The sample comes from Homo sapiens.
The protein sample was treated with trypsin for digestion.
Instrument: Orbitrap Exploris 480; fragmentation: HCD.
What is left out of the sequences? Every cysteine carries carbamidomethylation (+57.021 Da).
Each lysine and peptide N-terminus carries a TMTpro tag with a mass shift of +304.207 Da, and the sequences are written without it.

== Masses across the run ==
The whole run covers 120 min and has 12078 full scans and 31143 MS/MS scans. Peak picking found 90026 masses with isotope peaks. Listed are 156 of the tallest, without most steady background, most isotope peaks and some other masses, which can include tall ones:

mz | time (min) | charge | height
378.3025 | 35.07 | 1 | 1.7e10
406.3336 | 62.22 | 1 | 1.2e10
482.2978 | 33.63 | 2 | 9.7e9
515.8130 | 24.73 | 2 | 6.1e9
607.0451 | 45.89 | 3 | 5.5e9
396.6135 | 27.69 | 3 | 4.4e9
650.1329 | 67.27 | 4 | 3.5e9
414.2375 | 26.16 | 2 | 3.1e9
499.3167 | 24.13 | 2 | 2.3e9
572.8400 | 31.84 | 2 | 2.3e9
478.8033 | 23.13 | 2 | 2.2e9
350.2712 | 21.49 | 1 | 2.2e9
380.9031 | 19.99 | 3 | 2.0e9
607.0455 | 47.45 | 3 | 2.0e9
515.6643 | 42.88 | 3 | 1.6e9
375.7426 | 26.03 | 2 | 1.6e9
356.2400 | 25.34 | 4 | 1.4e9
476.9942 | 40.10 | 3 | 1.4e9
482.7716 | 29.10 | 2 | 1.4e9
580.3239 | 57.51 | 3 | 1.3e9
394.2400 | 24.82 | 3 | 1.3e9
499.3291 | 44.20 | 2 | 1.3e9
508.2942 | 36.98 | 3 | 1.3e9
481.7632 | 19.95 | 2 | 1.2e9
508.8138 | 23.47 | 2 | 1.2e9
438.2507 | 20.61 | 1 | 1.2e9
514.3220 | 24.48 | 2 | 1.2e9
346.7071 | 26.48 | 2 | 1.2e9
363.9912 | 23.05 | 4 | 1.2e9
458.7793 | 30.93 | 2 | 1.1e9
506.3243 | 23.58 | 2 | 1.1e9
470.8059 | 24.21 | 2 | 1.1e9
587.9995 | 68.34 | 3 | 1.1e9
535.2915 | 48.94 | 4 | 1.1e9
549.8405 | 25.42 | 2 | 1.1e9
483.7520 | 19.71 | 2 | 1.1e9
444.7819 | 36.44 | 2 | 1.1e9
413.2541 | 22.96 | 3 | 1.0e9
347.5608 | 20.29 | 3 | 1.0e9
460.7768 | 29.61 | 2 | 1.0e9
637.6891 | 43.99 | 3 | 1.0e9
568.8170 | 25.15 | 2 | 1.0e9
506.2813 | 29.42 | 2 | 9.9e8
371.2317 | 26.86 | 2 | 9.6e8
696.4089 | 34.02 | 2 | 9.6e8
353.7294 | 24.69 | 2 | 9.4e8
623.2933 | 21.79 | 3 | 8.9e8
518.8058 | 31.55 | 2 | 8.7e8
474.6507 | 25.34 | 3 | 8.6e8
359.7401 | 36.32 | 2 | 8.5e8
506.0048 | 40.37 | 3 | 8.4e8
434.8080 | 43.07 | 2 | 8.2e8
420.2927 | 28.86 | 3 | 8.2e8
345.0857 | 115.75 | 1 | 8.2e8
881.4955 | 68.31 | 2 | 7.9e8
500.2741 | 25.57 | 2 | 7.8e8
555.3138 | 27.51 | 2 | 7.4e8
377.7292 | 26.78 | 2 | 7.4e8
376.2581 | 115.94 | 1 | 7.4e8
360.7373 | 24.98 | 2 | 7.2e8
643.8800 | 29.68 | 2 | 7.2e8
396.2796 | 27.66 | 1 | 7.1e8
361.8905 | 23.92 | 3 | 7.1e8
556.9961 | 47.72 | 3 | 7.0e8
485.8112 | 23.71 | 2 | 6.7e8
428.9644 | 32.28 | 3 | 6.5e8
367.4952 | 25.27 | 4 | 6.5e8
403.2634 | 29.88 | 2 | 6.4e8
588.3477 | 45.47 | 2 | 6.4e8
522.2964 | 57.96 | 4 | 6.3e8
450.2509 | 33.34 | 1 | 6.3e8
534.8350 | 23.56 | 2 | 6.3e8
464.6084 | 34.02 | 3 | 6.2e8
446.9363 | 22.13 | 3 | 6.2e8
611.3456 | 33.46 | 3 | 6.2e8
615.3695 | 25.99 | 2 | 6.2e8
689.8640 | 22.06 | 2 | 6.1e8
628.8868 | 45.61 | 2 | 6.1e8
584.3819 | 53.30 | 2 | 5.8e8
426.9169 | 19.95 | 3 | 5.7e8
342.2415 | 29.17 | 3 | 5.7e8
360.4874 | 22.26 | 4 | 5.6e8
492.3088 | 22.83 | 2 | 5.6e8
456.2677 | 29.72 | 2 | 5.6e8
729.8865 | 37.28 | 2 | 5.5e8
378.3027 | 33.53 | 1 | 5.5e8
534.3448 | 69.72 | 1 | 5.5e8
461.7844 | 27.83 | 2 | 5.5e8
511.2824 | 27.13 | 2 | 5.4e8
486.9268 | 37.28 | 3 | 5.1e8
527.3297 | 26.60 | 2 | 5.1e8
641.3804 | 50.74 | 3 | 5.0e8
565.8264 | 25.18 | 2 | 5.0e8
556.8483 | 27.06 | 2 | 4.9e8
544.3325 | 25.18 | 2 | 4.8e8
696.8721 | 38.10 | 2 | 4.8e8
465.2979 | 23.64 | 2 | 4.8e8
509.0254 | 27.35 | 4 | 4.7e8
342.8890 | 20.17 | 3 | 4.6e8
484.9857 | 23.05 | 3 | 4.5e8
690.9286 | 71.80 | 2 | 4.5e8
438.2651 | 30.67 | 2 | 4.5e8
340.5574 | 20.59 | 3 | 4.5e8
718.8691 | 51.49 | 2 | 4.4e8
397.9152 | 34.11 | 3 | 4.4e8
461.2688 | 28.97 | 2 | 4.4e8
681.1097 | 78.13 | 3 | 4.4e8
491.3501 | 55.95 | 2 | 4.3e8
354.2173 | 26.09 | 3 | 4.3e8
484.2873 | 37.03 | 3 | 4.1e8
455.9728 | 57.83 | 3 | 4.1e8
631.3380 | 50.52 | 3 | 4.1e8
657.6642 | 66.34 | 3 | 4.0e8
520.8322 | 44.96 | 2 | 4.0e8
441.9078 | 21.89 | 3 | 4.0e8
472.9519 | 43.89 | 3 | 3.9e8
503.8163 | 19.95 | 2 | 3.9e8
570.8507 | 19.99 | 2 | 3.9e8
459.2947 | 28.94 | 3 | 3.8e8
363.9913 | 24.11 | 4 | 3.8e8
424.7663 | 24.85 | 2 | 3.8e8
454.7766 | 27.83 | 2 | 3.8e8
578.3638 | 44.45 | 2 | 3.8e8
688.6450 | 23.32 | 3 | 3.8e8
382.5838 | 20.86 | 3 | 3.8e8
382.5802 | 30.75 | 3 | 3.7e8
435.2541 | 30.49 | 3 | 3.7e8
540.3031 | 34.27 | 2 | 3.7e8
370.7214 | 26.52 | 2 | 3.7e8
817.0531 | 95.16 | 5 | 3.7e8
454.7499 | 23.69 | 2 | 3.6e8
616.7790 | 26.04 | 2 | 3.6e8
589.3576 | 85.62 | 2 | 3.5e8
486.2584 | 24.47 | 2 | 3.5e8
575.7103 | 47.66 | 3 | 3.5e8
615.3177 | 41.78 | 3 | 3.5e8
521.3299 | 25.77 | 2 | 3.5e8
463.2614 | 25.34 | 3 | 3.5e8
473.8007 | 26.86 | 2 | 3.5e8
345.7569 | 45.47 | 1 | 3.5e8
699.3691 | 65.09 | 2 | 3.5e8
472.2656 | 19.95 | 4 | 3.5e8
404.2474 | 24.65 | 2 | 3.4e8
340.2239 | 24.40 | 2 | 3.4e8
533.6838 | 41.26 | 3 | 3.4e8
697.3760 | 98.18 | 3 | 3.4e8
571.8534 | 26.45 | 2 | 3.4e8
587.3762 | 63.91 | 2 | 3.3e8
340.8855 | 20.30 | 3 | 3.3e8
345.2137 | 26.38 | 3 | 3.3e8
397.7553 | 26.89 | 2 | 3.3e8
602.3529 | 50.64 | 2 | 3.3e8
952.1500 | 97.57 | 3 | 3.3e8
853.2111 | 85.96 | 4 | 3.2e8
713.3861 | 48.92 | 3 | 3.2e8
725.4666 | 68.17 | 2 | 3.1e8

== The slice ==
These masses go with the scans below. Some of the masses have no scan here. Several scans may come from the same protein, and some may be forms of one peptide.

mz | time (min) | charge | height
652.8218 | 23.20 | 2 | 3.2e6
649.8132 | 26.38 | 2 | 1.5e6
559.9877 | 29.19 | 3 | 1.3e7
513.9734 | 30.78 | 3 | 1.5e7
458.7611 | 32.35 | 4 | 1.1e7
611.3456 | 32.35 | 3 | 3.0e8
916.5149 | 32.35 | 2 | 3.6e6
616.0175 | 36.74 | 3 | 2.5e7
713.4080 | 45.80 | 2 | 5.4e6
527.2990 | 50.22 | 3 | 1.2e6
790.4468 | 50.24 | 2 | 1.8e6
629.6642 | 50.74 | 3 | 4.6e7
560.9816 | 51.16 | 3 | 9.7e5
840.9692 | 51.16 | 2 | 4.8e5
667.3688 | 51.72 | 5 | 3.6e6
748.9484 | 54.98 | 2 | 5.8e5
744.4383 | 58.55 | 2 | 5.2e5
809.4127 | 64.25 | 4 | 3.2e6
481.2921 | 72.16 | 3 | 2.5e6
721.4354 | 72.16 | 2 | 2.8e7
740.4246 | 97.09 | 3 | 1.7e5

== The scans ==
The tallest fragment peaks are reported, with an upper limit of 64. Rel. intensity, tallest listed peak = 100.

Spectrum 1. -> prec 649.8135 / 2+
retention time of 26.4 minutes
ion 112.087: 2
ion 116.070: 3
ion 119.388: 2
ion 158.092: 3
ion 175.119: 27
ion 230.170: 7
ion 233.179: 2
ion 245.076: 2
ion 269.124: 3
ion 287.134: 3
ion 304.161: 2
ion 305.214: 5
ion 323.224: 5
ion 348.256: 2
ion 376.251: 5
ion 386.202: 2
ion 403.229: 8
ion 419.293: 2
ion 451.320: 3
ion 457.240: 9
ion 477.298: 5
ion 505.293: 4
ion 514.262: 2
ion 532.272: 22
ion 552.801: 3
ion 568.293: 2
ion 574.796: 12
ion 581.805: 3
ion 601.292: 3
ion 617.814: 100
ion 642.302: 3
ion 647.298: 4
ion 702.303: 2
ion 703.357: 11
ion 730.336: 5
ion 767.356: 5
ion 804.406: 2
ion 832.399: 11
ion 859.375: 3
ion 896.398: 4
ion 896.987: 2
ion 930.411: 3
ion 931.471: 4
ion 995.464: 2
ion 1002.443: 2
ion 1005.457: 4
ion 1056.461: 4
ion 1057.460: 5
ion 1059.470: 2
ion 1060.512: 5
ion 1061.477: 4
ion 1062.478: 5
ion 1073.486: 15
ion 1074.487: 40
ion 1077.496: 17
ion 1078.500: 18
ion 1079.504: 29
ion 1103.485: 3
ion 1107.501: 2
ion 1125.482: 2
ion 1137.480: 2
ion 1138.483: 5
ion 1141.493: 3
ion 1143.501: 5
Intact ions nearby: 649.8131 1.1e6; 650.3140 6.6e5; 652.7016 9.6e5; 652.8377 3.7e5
Match: AEM[Oxidation]DEVER
ID confidence: 99%
Source protein: Protein diaphanous homolog 1 (DIAPH1, O60610)
Peak assignments: 112.09 imm. R-NH3, 158.09 y1-NH3+, 175.12 y1+, 287.13 y2-NH3+, 304.16 y2+, 305.21 cleaved tag, 348.26 a1+, 376.25 b1+, 386.20 y3-NH3+, 403.23 y3+, 477.30 a2+, 505.29 b2+, 514.26 y4-H2O+, 532.27 y4+, 617.81 parent-CH4SO++, 647.30 y5+, 703.36 b4-CH4SO+, 730.34 y6-CH4SO+, 767.36 b4+, 832.40 b5-CH4SO+, 859.38 y7-CH4SO+, 896.40 b5+, 931.47 b6-CH4SO+, 995.46 b6+, 1060.51 b7-CH4SO+

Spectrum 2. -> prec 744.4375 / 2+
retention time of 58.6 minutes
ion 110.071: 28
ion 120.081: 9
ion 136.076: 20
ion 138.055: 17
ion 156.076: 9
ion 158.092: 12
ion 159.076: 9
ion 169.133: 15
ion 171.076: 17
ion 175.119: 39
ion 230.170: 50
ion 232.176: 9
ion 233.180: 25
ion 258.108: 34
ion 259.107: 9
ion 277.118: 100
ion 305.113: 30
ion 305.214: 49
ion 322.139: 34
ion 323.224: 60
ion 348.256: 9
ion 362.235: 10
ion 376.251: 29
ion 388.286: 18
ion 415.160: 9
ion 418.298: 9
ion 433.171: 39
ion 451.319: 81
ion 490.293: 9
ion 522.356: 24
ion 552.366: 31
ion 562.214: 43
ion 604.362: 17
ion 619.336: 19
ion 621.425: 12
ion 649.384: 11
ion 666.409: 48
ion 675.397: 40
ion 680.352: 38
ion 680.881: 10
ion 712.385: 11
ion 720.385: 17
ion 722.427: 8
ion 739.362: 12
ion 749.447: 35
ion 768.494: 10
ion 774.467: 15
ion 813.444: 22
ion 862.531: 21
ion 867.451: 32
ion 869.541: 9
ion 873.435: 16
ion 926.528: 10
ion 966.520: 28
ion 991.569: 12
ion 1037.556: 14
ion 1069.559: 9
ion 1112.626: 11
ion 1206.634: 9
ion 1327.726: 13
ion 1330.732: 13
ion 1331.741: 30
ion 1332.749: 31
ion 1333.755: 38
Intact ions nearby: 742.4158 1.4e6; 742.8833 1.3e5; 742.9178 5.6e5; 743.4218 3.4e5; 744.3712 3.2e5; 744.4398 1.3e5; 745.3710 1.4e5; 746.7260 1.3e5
Match: ANETFVAK
ID confidence: 99%
Source protein: Isoform 4 of Four and a half LIM domains protein 1 (FHL1, Q13642-4) (or a close relative)
Peak assignments: 120.08 imm. F, 305.21 cleaved tag, 348.26 a1+, 376.25 b1+, 451.32 y1+, 490.29 b2+, 522.36 y2+, 619.34 b3+, 621.43 y3+, 720.39 b4+, 768.49 y4+, 867.45 b5+, 869.54 y5+, 966.52 b6+, 1037.56 b7+, 1112.63 y7+

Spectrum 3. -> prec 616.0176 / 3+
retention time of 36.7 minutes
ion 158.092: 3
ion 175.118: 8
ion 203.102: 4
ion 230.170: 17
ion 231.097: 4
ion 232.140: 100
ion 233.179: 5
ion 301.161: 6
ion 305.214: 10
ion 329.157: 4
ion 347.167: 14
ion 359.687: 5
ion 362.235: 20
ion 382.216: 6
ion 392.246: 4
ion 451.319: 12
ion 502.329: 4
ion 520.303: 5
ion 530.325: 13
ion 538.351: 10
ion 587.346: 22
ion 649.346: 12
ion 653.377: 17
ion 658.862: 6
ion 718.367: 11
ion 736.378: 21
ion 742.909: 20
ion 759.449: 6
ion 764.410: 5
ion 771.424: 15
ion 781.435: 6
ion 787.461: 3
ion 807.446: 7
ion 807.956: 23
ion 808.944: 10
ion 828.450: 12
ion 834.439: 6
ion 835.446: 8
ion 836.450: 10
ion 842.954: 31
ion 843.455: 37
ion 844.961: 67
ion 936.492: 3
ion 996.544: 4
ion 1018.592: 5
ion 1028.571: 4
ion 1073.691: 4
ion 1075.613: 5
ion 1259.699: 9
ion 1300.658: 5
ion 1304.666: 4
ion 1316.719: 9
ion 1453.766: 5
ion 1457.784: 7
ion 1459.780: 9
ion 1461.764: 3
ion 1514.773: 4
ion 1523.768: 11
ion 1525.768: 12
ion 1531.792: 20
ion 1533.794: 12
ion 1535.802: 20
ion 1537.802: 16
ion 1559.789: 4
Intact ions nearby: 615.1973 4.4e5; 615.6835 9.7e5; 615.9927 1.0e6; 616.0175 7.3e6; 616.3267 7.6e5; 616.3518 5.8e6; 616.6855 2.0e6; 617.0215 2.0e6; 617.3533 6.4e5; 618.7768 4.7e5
Match: no peptide assigned

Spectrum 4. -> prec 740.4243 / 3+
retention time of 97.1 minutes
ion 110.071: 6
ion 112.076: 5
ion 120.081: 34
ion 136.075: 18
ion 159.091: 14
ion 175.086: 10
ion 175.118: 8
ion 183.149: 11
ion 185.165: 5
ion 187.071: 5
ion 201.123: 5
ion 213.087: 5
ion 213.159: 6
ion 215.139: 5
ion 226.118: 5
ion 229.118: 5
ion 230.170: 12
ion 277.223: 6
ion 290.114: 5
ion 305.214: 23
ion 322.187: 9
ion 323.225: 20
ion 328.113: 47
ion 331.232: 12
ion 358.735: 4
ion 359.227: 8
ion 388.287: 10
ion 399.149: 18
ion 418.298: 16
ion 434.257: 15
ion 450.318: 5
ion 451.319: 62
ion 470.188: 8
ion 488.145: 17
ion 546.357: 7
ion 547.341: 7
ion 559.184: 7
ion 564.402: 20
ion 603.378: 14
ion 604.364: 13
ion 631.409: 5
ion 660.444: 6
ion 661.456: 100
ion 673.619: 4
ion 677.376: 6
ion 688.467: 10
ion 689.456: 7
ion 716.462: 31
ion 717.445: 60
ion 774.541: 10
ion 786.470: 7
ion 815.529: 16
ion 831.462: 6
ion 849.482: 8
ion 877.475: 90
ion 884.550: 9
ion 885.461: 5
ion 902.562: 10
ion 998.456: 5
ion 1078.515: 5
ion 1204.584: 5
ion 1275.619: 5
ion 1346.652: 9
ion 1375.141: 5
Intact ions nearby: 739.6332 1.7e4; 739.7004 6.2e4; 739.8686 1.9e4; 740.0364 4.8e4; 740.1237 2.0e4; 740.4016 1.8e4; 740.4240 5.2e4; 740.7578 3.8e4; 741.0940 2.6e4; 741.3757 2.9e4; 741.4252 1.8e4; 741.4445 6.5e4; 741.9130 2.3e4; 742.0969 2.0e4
Match: ELGICPDDAAVIPIK
ID confidence: 99%
Source protein: Prolactin-inducible protein (PIP, P12273)
Peak assignments: 185.17 int(VI-CO), 187.07 int(DA), 213.09 int(PD), 213.16 int(VI), 305.21 cleaved tag, 328.11 int(PDD), 331.23 y3++, 399.15 int(PDDA), 434.26 b1+, 451.32 y1+, 470.19 int(PDDAA), 488.15 int(CPDD), 547.34 b2+, 564.40 y2+, 604.36 b3+, 661.46 y3+, 689.46 a4+, 717.45 b4+, 774.54 y4+, 849.48 a5+, 877.48 b5+, 1204.58 b8+, 1275.62 b9+, 1346.65 b10+

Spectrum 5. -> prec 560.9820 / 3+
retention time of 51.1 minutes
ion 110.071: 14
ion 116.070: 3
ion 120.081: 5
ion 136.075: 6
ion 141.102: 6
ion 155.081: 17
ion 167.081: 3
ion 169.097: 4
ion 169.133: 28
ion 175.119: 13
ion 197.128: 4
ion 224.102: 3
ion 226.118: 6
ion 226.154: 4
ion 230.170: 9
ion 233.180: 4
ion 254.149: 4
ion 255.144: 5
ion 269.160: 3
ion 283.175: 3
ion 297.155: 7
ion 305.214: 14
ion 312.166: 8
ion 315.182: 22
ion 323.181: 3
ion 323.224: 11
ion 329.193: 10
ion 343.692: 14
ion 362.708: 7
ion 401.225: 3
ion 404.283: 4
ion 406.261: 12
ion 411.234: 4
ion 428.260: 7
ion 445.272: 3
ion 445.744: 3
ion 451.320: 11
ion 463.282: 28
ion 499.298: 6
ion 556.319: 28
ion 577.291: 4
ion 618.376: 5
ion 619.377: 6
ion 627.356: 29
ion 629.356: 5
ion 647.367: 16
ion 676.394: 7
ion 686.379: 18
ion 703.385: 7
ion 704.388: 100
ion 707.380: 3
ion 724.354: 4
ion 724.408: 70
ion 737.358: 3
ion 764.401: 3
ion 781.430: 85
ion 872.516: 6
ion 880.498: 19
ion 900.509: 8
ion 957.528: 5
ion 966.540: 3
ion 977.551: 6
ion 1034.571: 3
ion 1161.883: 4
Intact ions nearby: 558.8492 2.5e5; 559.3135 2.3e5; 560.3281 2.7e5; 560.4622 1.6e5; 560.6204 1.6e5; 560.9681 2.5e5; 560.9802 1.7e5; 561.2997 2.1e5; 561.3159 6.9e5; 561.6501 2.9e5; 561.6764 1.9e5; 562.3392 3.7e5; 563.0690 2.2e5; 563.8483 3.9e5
Match: TGPSGPVGPAGAVGPR
ID confidence: 99%
Source protein: Collagen alpha-2(I) chain (COL1A2, P08123)
Peak assignments: 141.10 int(PA-CO), 155.08 int(GP), 169.10 int(PA), 169.13 int(PV-CO), 175.12 y1+, 197.13 int(PV), 226.12 int(GPA), 254.15 int(GPV), 255.14 y2-NH3+, 297.16 int(PAGA), 305.21 cleaved tag, 312.17 y3-NH3+, 329.19 y3+, 362.71 y8++, 406.26 b1+, 411.23 y4-NH3+, 428.26 y4+, 445.27 b2-H2O+, 463.28 b2+, 499.30 y5+, 556.32 y6+, 627.36 y7+, 629.36 b4-H2O+, 647.37 b4+, 676.39 a5+, 686.38 b5-H2O+, 704.39 b5+, 707.38 y8-NH3+, 724.41 y8+, 764.40 y9-NH3+, 781.43 y9+, 872.52 a7+, 880.50 y10+, 900.51 b7+, 957.53 b8+, 977.55 y11+, 1034.57 y12+

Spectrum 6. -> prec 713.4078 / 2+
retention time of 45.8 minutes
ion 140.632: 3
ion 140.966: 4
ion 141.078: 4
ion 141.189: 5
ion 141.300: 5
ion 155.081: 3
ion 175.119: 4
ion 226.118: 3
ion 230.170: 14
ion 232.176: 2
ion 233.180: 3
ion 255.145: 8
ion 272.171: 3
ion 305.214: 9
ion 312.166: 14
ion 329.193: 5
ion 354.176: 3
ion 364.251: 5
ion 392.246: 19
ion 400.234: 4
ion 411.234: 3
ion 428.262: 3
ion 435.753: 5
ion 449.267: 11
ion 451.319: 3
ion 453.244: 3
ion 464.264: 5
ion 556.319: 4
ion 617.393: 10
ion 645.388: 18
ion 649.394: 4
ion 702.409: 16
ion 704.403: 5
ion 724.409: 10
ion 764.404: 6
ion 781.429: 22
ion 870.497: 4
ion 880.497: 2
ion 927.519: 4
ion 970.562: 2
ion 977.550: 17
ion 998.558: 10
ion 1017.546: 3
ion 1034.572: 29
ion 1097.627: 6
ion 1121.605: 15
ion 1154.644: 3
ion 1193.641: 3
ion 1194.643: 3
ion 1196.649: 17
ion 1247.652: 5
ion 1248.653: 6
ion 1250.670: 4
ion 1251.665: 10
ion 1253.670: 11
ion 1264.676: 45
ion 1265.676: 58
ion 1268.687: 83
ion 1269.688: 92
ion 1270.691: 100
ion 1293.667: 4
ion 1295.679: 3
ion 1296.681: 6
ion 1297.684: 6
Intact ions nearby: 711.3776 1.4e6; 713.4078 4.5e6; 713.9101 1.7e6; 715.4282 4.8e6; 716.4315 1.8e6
Relative to scan 5, the neutral mass is about 255.12 Da lighter. Shared peaks include scan 5's y3+, y4+, y6+, y8+, y9+, y10+, y11+ and y12+. Shifted by that mass: scan 5's b4+ to 392.25 (b1+ here), b5+ to 449.27 (b2+ here), b7+ to 645.39 (b4+ here), b8+ to 702.41 (b5+ here).
Match: SGPVGPAGAVGPR
ID confidence: 99%
Source protein: Collagen alpha-2(I) chain (COL1A2, P08123)
Peak assignments: 175.12 y1+, 226.12 int(GPA), 255.15 y2-NH3+, 272.17 y2+, 305.21 cleaved tag, 312.17 y3-NH3+, 329.19 y3+, 364.25 a1+, 392.25 b1+, 411.23 y4-NH3+, 428.26 y4+, 449.27 b2+, 453.24 int(PAGAVG), 556.32 y6+, 617.39 a4+, 645.39 b4+, 702.41 b5+, 704.40 parent-H2O++, 724.41 y8+, 764.40 y9-NH3+, 781.43 y9+, 870.50 b7+, 880.50 y10+, 927.52 b8+, 970.56 a9+, 977.55 y11+, 998.56 b9+, 1017.55 y12-NH3+, 1034.57 y12+, 1097.63 b10+, 1154.64 b11+

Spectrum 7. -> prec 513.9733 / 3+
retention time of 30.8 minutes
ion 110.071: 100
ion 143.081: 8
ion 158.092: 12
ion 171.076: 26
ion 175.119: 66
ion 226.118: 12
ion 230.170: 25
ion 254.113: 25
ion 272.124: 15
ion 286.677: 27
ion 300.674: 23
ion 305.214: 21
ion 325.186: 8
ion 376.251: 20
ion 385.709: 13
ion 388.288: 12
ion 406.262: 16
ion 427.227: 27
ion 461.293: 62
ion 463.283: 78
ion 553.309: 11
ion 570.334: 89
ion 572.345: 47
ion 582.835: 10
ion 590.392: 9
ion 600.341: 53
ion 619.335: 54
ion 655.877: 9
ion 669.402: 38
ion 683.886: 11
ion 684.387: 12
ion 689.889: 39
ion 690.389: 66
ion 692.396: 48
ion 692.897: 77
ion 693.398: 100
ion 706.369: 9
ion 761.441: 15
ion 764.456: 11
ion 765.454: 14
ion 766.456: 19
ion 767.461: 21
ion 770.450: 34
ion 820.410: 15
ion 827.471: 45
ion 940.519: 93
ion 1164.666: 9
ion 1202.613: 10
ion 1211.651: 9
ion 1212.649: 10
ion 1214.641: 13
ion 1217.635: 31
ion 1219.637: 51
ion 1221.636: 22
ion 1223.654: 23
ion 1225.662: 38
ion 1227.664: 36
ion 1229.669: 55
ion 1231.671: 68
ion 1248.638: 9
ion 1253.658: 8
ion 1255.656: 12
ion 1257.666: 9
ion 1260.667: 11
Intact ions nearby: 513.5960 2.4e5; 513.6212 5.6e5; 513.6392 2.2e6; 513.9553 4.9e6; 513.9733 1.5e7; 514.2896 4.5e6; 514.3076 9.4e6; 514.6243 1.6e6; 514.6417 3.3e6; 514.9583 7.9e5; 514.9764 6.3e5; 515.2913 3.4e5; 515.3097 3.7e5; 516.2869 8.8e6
Match: AAGDSNLKR
ID confidence: 90%
Source protein: Aldehyde dehydrogenase X, mitochondrial (ALDH1B1, P30837)
Peak assignments: 158.09 y1-NH3+, 175.12 y1+, 305.21 cleaved tag, 376.25 b1+, 461.29 y5++, 582.84 y8++, 590.39 y2-NH3+, 619.34 b4+, 706.37 b5+, 820.41 b6+, 1164.67 y8+

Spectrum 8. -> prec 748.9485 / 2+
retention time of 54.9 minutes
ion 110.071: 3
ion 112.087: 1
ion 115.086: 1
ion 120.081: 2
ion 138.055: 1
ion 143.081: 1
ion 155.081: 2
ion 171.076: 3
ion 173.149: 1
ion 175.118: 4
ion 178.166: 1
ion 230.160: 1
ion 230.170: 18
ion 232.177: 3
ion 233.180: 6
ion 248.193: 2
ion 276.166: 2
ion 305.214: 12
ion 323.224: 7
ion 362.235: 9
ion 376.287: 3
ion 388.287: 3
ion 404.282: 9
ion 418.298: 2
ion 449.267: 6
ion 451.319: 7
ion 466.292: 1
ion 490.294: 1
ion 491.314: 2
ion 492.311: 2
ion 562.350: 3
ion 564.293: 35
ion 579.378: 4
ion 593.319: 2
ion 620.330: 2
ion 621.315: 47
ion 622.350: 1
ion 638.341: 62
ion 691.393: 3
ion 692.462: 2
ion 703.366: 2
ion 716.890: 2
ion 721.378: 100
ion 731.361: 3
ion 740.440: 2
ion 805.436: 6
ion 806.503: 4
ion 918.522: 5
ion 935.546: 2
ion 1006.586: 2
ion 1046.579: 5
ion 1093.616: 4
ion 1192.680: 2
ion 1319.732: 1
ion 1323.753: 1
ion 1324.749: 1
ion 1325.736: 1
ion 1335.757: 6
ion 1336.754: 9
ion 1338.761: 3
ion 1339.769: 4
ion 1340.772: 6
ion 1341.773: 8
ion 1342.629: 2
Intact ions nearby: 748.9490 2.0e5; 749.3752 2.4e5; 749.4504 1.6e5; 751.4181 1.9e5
Match: VSAENLQK
ID confidence: 90%
Source protein: Protein diaphanous homolog 1 (DIAPH1, O60610)
Peak assignments: 305.21 cleaved tag, 376.29 a1+, 404.28 b1+, 451.32 y1+, 491.31 b2+, 562.35 b3+, 579.38 y2+, 691.39 b4+, 692.46 y3+, 740.44 parent-NH3++, 805.44 b5+, 806.50 y4+, 918.52 b6+, 935.55 y5+, 1006.59 y6+, 1046.58 b7+, 1093.62 y7+

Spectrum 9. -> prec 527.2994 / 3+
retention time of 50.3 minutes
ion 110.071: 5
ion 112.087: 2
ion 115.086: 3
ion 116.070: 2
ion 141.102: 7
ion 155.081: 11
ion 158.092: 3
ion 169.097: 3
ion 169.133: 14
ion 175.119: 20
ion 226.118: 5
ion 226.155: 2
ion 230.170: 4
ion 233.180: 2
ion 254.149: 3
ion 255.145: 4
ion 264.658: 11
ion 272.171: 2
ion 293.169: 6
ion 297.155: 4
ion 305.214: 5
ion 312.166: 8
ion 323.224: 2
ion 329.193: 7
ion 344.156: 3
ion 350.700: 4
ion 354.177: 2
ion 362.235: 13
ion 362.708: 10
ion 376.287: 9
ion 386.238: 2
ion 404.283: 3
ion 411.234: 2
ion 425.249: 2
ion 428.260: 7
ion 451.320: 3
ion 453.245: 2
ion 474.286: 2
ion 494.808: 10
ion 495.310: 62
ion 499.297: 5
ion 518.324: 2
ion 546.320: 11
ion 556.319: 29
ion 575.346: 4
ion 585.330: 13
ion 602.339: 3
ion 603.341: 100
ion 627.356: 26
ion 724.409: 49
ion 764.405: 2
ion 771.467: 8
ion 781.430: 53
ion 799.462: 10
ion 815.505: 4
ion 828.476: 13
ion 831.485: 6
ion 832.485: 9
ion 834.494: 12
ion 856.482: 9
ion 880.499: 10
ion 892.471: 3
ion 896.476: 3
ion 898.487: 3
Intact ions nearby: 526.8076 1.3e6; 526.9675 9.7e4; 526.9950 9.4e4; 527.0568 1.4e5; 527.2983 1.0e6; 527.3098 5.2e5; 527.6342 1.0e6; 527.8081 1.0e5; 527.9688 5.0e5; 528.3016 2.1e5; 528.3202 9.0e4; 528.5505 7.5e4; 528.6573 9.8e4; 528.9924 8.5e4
Compared with scan 5, this peptide measures about 101.05 Da lighter. Shared peaks include scan 5's y4+, y5+, y6+, y7+, y8+, y8++, y9+ and y10+. Shifted by that mass: scan 5's b2+ to 362.24 (b1+ here), b4+ to 546.32 (b3+ here), b5+ to 603.34 (b4+ here), b7+ to 799.46 (b6+ here), b8+ to 856.48 (b7+ here).
Match: GPSGPVGPAGAVGPR
ID confidence: 99%
Source protein: Collagen alpha-2(I) chain (COL1A2, P08123)
Peak assignments: 112.09 imm. R-NH3, 141.10 int(PA-CO), 155.08 int(GP), 158.09 y1-NH3+, 169.10 int(PA), 175.12 y1+, 226.12 int(GPA), 254.15 int(GPV), 255.15 y2-NH3+, 272.17 y2+, 297.16 int(PAGA), 305.21 cleaved tag, 312.17 y3-NH3+, 329.19 y3+, 362.24 b1+, 362.71 y8++, 411.23 y4-NH3+, 428.26 y4+, 453.25 int(PAGAVG), 499.30 y5+, 518.32 a3+, 546.32 b3+, 556.32 y6+, 575.35 a4+, 585.33 b4-H2O+, 603.34 b4+, 627.36 y7+, 724.41 y8+, 764.41 y9-NH3+, 771.47 a6+, 781.43 y9+, 799.46 b6+, 856.48 b7+, 880.50 y10+

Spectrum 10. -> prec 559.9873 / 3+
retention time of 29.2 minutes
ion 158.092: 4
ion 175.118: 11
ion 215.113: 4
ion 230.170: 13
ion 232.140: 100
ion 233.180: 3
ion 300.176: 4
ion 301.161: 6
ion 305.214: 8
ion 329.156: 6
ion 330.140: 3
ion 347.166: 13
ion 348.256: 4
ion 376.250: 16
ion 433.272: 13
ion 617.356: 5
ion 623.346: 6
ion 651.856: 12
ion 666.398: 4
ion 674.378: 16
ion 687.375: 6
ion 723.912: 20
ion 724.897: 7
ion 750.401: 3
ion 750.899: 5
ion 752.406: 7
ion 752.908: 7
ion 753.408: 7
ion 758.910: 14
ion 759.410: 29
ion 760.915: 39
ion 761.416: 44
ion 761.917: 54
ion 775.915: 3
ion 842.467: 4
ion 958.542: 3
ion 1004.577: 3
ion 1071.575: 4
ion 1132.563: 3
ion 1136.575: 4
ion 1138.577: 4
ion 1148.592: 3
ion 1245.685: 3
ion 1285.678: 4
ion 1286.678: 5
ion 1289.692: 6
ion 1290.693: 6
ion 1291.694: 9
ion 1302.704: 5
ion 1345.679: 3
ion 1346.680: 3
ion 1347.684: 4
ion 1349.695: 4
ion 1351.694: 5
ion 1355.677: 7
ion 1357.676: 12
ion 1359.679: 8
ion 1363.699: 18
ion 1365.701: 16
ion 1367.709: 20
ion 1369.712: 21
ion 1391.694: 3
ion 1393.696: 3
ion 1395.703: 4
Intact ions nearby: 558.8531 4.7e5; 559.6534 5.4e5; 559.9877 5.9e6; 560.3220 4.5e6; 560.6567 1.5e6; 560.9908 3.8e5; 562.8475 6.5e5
Match: AGPSGPAGKDGR
ID confidence: 99%
Source protein: Collagen alpha-2(I) chain (COL1A2, P08123)
Peak assignments: 158.09 y1-NH3+, 175.12 y1+, 215.11 y2-NH3+, 232.14 y2+, 305.21 cleaved tag, 329.16 y3-H2O+, 330.14 y3-NH3+, 347.17 y3+, 348.26 a1+, 376.25 b1+, 433.27 b2+, 617.36 b4+, 623.35 y10++, 651.86 y11++, 666.40 b9++, 674.38 b5+, 723.91 b10++, 842.47 b7+, 1004.58 y7+, 1245.69 y10+, 1285.68 y11-NH3+, 1286.68 y11-NH3+ isotope, 1302.70 y11+

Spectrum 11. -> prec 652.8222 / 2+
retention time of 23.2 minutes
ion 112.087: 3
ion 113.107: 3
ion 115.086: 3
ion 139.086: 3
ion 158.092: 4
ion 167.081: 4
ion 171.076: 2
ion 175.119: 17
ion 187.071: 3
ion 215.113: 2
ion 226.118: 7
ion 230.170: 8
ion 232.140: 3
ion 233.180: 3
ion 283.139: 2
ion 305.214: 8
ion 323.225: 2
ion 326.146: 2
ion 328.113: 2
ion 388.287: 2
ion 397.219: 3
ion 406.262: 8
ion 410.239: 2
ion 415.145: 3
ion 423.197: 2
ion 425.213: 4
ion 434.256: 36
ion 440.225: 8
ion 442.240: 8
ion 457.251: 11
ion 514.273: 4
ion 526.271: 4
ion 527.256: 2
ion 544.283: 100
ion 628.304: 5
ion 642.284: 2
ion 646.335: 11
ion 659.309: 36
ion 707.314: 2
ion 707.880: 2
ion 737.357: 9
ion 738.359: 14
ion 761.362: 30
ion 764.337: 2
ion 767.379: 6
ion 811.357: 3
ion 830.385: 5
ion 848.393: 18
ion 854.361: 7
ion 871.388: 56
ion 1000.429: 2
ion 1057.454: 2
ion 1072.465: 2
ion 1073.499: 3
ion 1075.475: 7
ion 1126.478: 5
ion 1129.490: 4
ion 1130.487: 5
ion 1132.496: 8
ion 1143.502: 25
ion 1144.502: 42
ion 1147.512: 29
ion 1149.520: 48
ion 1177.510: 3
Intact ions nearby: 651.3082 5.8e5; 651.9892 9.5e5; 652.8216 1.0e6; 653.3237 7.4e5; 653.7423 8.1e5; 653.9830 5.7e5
Match: EPDDSPQGR
ID confidence: 99%
Source protein: C-type mannose receptor 2 (MRC2, Q9UBG0)
Peak assignments: 112.09 imm. R-NH3, 158.09 y1-NH3+, 175.12 y1+, 215.11 y2-NH3+, 226.12 int(PQ), 232.14 y2+, 283.14 int(PQG), 305.21 cleaved tag, 328.11 int(PDD), 406.26 a1+, 415.15 int(PDDS), 434.26 b1+, 440.23 y4-NH3+, 457.25 y4+, 526.27 y5-H2O+, 527.26 y5-NH3+, 544.28 y5+, 642.28 y6-NH3+, 646.34 b3+, 659.31 y6+, 761.36 b4+, 830.39 b5-H2O+, 848.39 b5+, 854.36 y8-NH3+, 871.39 y8+, 1073.50 b7+

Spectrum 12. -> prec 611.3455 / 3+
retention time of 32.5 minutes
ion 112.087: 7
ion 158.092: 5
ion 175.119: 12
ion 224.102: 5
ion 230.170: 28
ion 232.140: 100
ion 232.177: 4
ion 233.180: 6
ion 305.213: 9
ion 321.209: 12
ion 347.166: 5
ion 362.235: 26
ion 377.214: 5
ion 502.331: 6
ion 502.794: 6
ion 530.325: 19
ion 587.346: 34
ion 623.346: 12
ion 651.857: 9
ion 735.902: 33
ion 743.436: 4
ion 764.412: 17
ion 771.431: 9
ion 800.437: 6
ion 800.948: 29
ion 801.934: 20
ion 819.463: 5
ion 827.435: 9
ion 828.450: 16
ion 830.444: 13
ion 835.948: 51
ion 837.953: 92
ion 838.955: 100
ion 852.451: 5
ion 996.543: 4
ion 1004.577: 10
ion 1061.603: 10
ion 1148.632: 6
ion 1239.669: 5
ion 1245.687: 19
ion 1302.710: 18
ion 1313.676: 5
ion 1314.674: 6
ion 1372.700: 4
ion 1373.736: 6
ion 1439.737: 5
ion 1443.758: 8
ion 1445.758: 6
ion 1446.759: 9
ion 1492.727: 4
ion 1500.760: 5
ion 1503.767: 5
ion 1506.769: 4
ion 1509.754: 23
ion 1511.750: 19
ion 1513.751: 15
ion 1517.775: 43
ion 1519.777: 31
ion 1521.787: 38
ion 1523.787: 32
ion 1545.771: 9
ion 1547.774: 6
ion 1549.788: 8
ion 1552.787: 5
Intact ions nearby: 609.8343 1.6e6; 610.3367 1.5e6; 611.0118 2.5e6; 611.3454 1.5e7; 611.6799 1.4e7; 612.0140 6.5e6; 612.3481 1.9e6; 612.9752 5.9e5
Against scan 10, this peptide measures about 154.07 Da heavier. Recurring here: scan 10's y1+, y2+, y3+, y7+, y10+, y10++, y11+ and y11++. Shifted by that mass: scan 10's b1+ to 530.33 (b3+ here), b2+ to 587.35 (b4+ here), b4+ to 771.43 (b6+ here), b5+ to 828.45 (b7+ here), b7+ to 996.54 (b9+ here).
Match: GPAGPSGPAGKDGR
ID confidence: 99%
Source protein: Collagen alpha-2(I) chain (COL1A2, P08123)
Peak assignments: 112.09 imm. R-NH3, 158.09 y1-NH3+, 175.12 y1+, 232.14 y2+, 305.21 cleaved tag, 347.17 y3+, 362.24 b1+, 502.33 a3+, 502.79 y7++, 530.33 b3+, 587.35 b4+, 623.35 y10++, 651.86 y11++, 735.90 y13++, 743.44 b11++, 771.43 b6+, 800.95 b12++, 819.46 y5-NH3+, 828.45 b7+, 996.54 b9+, 1004.58 y7+, 1061.60 y8+, 1148.63 y9+, 1245.69 y10+, 1302.71 y11+, 1373.74 y12+

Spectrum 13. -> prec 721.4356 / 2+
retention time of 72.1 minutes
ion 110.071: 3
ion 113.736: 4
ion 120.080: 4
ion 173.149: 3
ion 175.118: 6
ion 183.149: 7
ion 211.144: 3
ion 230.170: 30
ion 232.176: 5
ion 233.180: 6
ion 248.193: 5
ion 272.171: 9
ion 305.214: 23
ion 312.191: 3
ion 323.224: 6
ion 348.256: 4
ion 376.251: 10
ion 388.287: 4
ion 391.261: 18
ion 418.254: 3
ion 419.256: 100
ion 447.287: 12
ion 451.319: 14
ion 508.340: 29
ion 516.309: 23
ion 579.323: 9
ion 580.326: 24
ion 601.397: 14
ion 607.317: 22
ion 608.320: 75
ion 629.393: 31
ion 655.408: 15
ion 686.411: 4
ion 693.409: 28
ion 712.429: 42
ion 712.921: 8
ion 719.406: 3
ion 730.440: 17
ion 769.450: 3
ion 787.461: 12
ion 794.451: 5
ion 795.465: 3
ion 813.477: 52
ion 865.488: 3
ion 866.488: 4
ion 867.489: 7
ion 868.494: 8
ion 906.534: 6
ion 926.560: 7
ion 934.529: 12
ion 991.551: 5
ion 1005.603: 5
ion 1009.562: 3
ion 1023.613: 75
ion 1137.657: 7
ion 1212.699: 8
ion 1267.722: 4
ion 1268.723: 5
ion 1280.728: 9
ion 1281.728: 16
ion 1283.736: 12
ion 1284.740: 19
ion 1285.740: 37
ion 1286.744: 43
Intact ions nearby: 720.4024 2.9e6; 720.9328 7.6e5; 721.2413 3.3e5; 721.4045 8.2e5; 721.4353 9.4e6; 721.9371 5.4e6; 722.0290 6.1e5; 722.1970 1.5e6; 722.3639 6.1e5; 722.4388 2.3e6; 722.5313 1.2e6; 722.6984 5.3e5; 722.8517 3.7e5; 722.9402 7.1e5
Match: NPITGFGK
ID confidence: 99%
Source protein: Isoform 4 of Four and a half LIM domains protein 1 (FHL1, Q13642-4) (or a close relative)
Peak assignments: 120.08 imm. F, 183.15 int(PI-CO), 211.14 int(PI), 305.21 cleaved tag, 312.19 int(PIT), 391.26 a1+, 419.26 b1+, 451.32 y1+, 508.34 y2+, 516.31 b2+, 601.40 a3+, 629.39 b3+, 655.41 y3+, 712.43 y4+, 712.92 parent-NH3++, 730.44 b4+, 769.45 b5-H2O+, 787.46 b5+, 795.47 y5-H2O+, 813.48 y5+, 906.53 a6+, 926.56 y6+, 934.53 b6+, 991.55 b7+, 1005.60 y7-H2O+, 1023.61 y7+

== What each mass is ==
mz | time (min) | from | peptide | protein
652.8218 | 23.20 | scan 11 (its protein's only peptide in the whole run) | EPDDSPQGR | MRC2 (rests on one peptide)
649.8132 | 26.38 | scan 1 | AEM[Oxidation]DEVER | DIAPH1
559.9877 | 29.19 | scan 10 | AGPSGPAGKDGR | COL1A2
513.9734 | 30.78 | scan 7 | AAGDSNLKR | ALDH1B1
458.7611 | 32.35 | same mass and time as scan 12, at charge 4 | GPAGPSGPAGKDGR | COL1A2
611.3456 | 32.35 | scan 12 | GPAGPSGPAGKDGR | COL1A2
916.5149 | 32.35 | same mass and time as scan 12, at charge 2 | GPAGPSGPAGKDGR | COL1A2
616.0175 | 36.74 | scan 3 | not assigned | -
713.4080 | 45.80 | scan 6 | SGPVGPAGAVGPR | COL1A2
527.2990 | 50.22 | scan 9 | GPSGPVGPAGAVGPR | COL1A2
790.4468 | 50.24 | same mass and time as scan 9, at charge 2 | GPSGPVGPAGAVGPR | COL1A2
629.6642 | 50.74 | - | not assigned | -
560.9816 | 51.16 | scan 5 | TGPSGPVGPAGAVGPR | COL1A2
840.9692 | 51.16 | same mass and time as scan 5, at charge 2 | TGPSGPVGPAGAVGPR | COL1A2
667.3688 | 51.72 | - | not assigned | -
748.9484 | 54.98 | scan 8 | VSAENLQK | DIAPH1
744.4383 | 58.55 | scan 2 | ANETFVAK | FHL1 (or a close relative)
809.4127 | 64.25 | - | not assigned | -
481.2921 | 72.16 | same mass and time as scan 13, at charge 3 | NPITGFGK | FHL1 (or a close relative)
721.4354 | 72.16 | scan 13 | NPITGFGK | FHL1 (or a close relative)
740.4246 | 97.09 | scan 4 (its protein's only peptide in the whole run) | ELGICPDDAAVIPIK | PIP (rests on one peptide)

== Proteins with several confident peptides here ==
- Scans 1 and 8: 2 peptides of Protein diaphanous homolog 1 (DIAPH1, O60610). These scans cover residues 287-294 and 1050-1057 of its 1272 residues.
- Scans 2 and 13: 2 peptides of Isoform 4 of Four and a half LIM domains protein 1 (FHL1, Q13642-4). These scans cover residues 105-112 and 255-262 of its 309 residues. Each could also come from a close relative.
- Scans 5, 6, 9, 10 and 12: 5 peptides of Collagen alpha-2(I) chain (COL1A2, P08123). These scans cover residues 981-996 and 1054-1067 of its 1366 residues.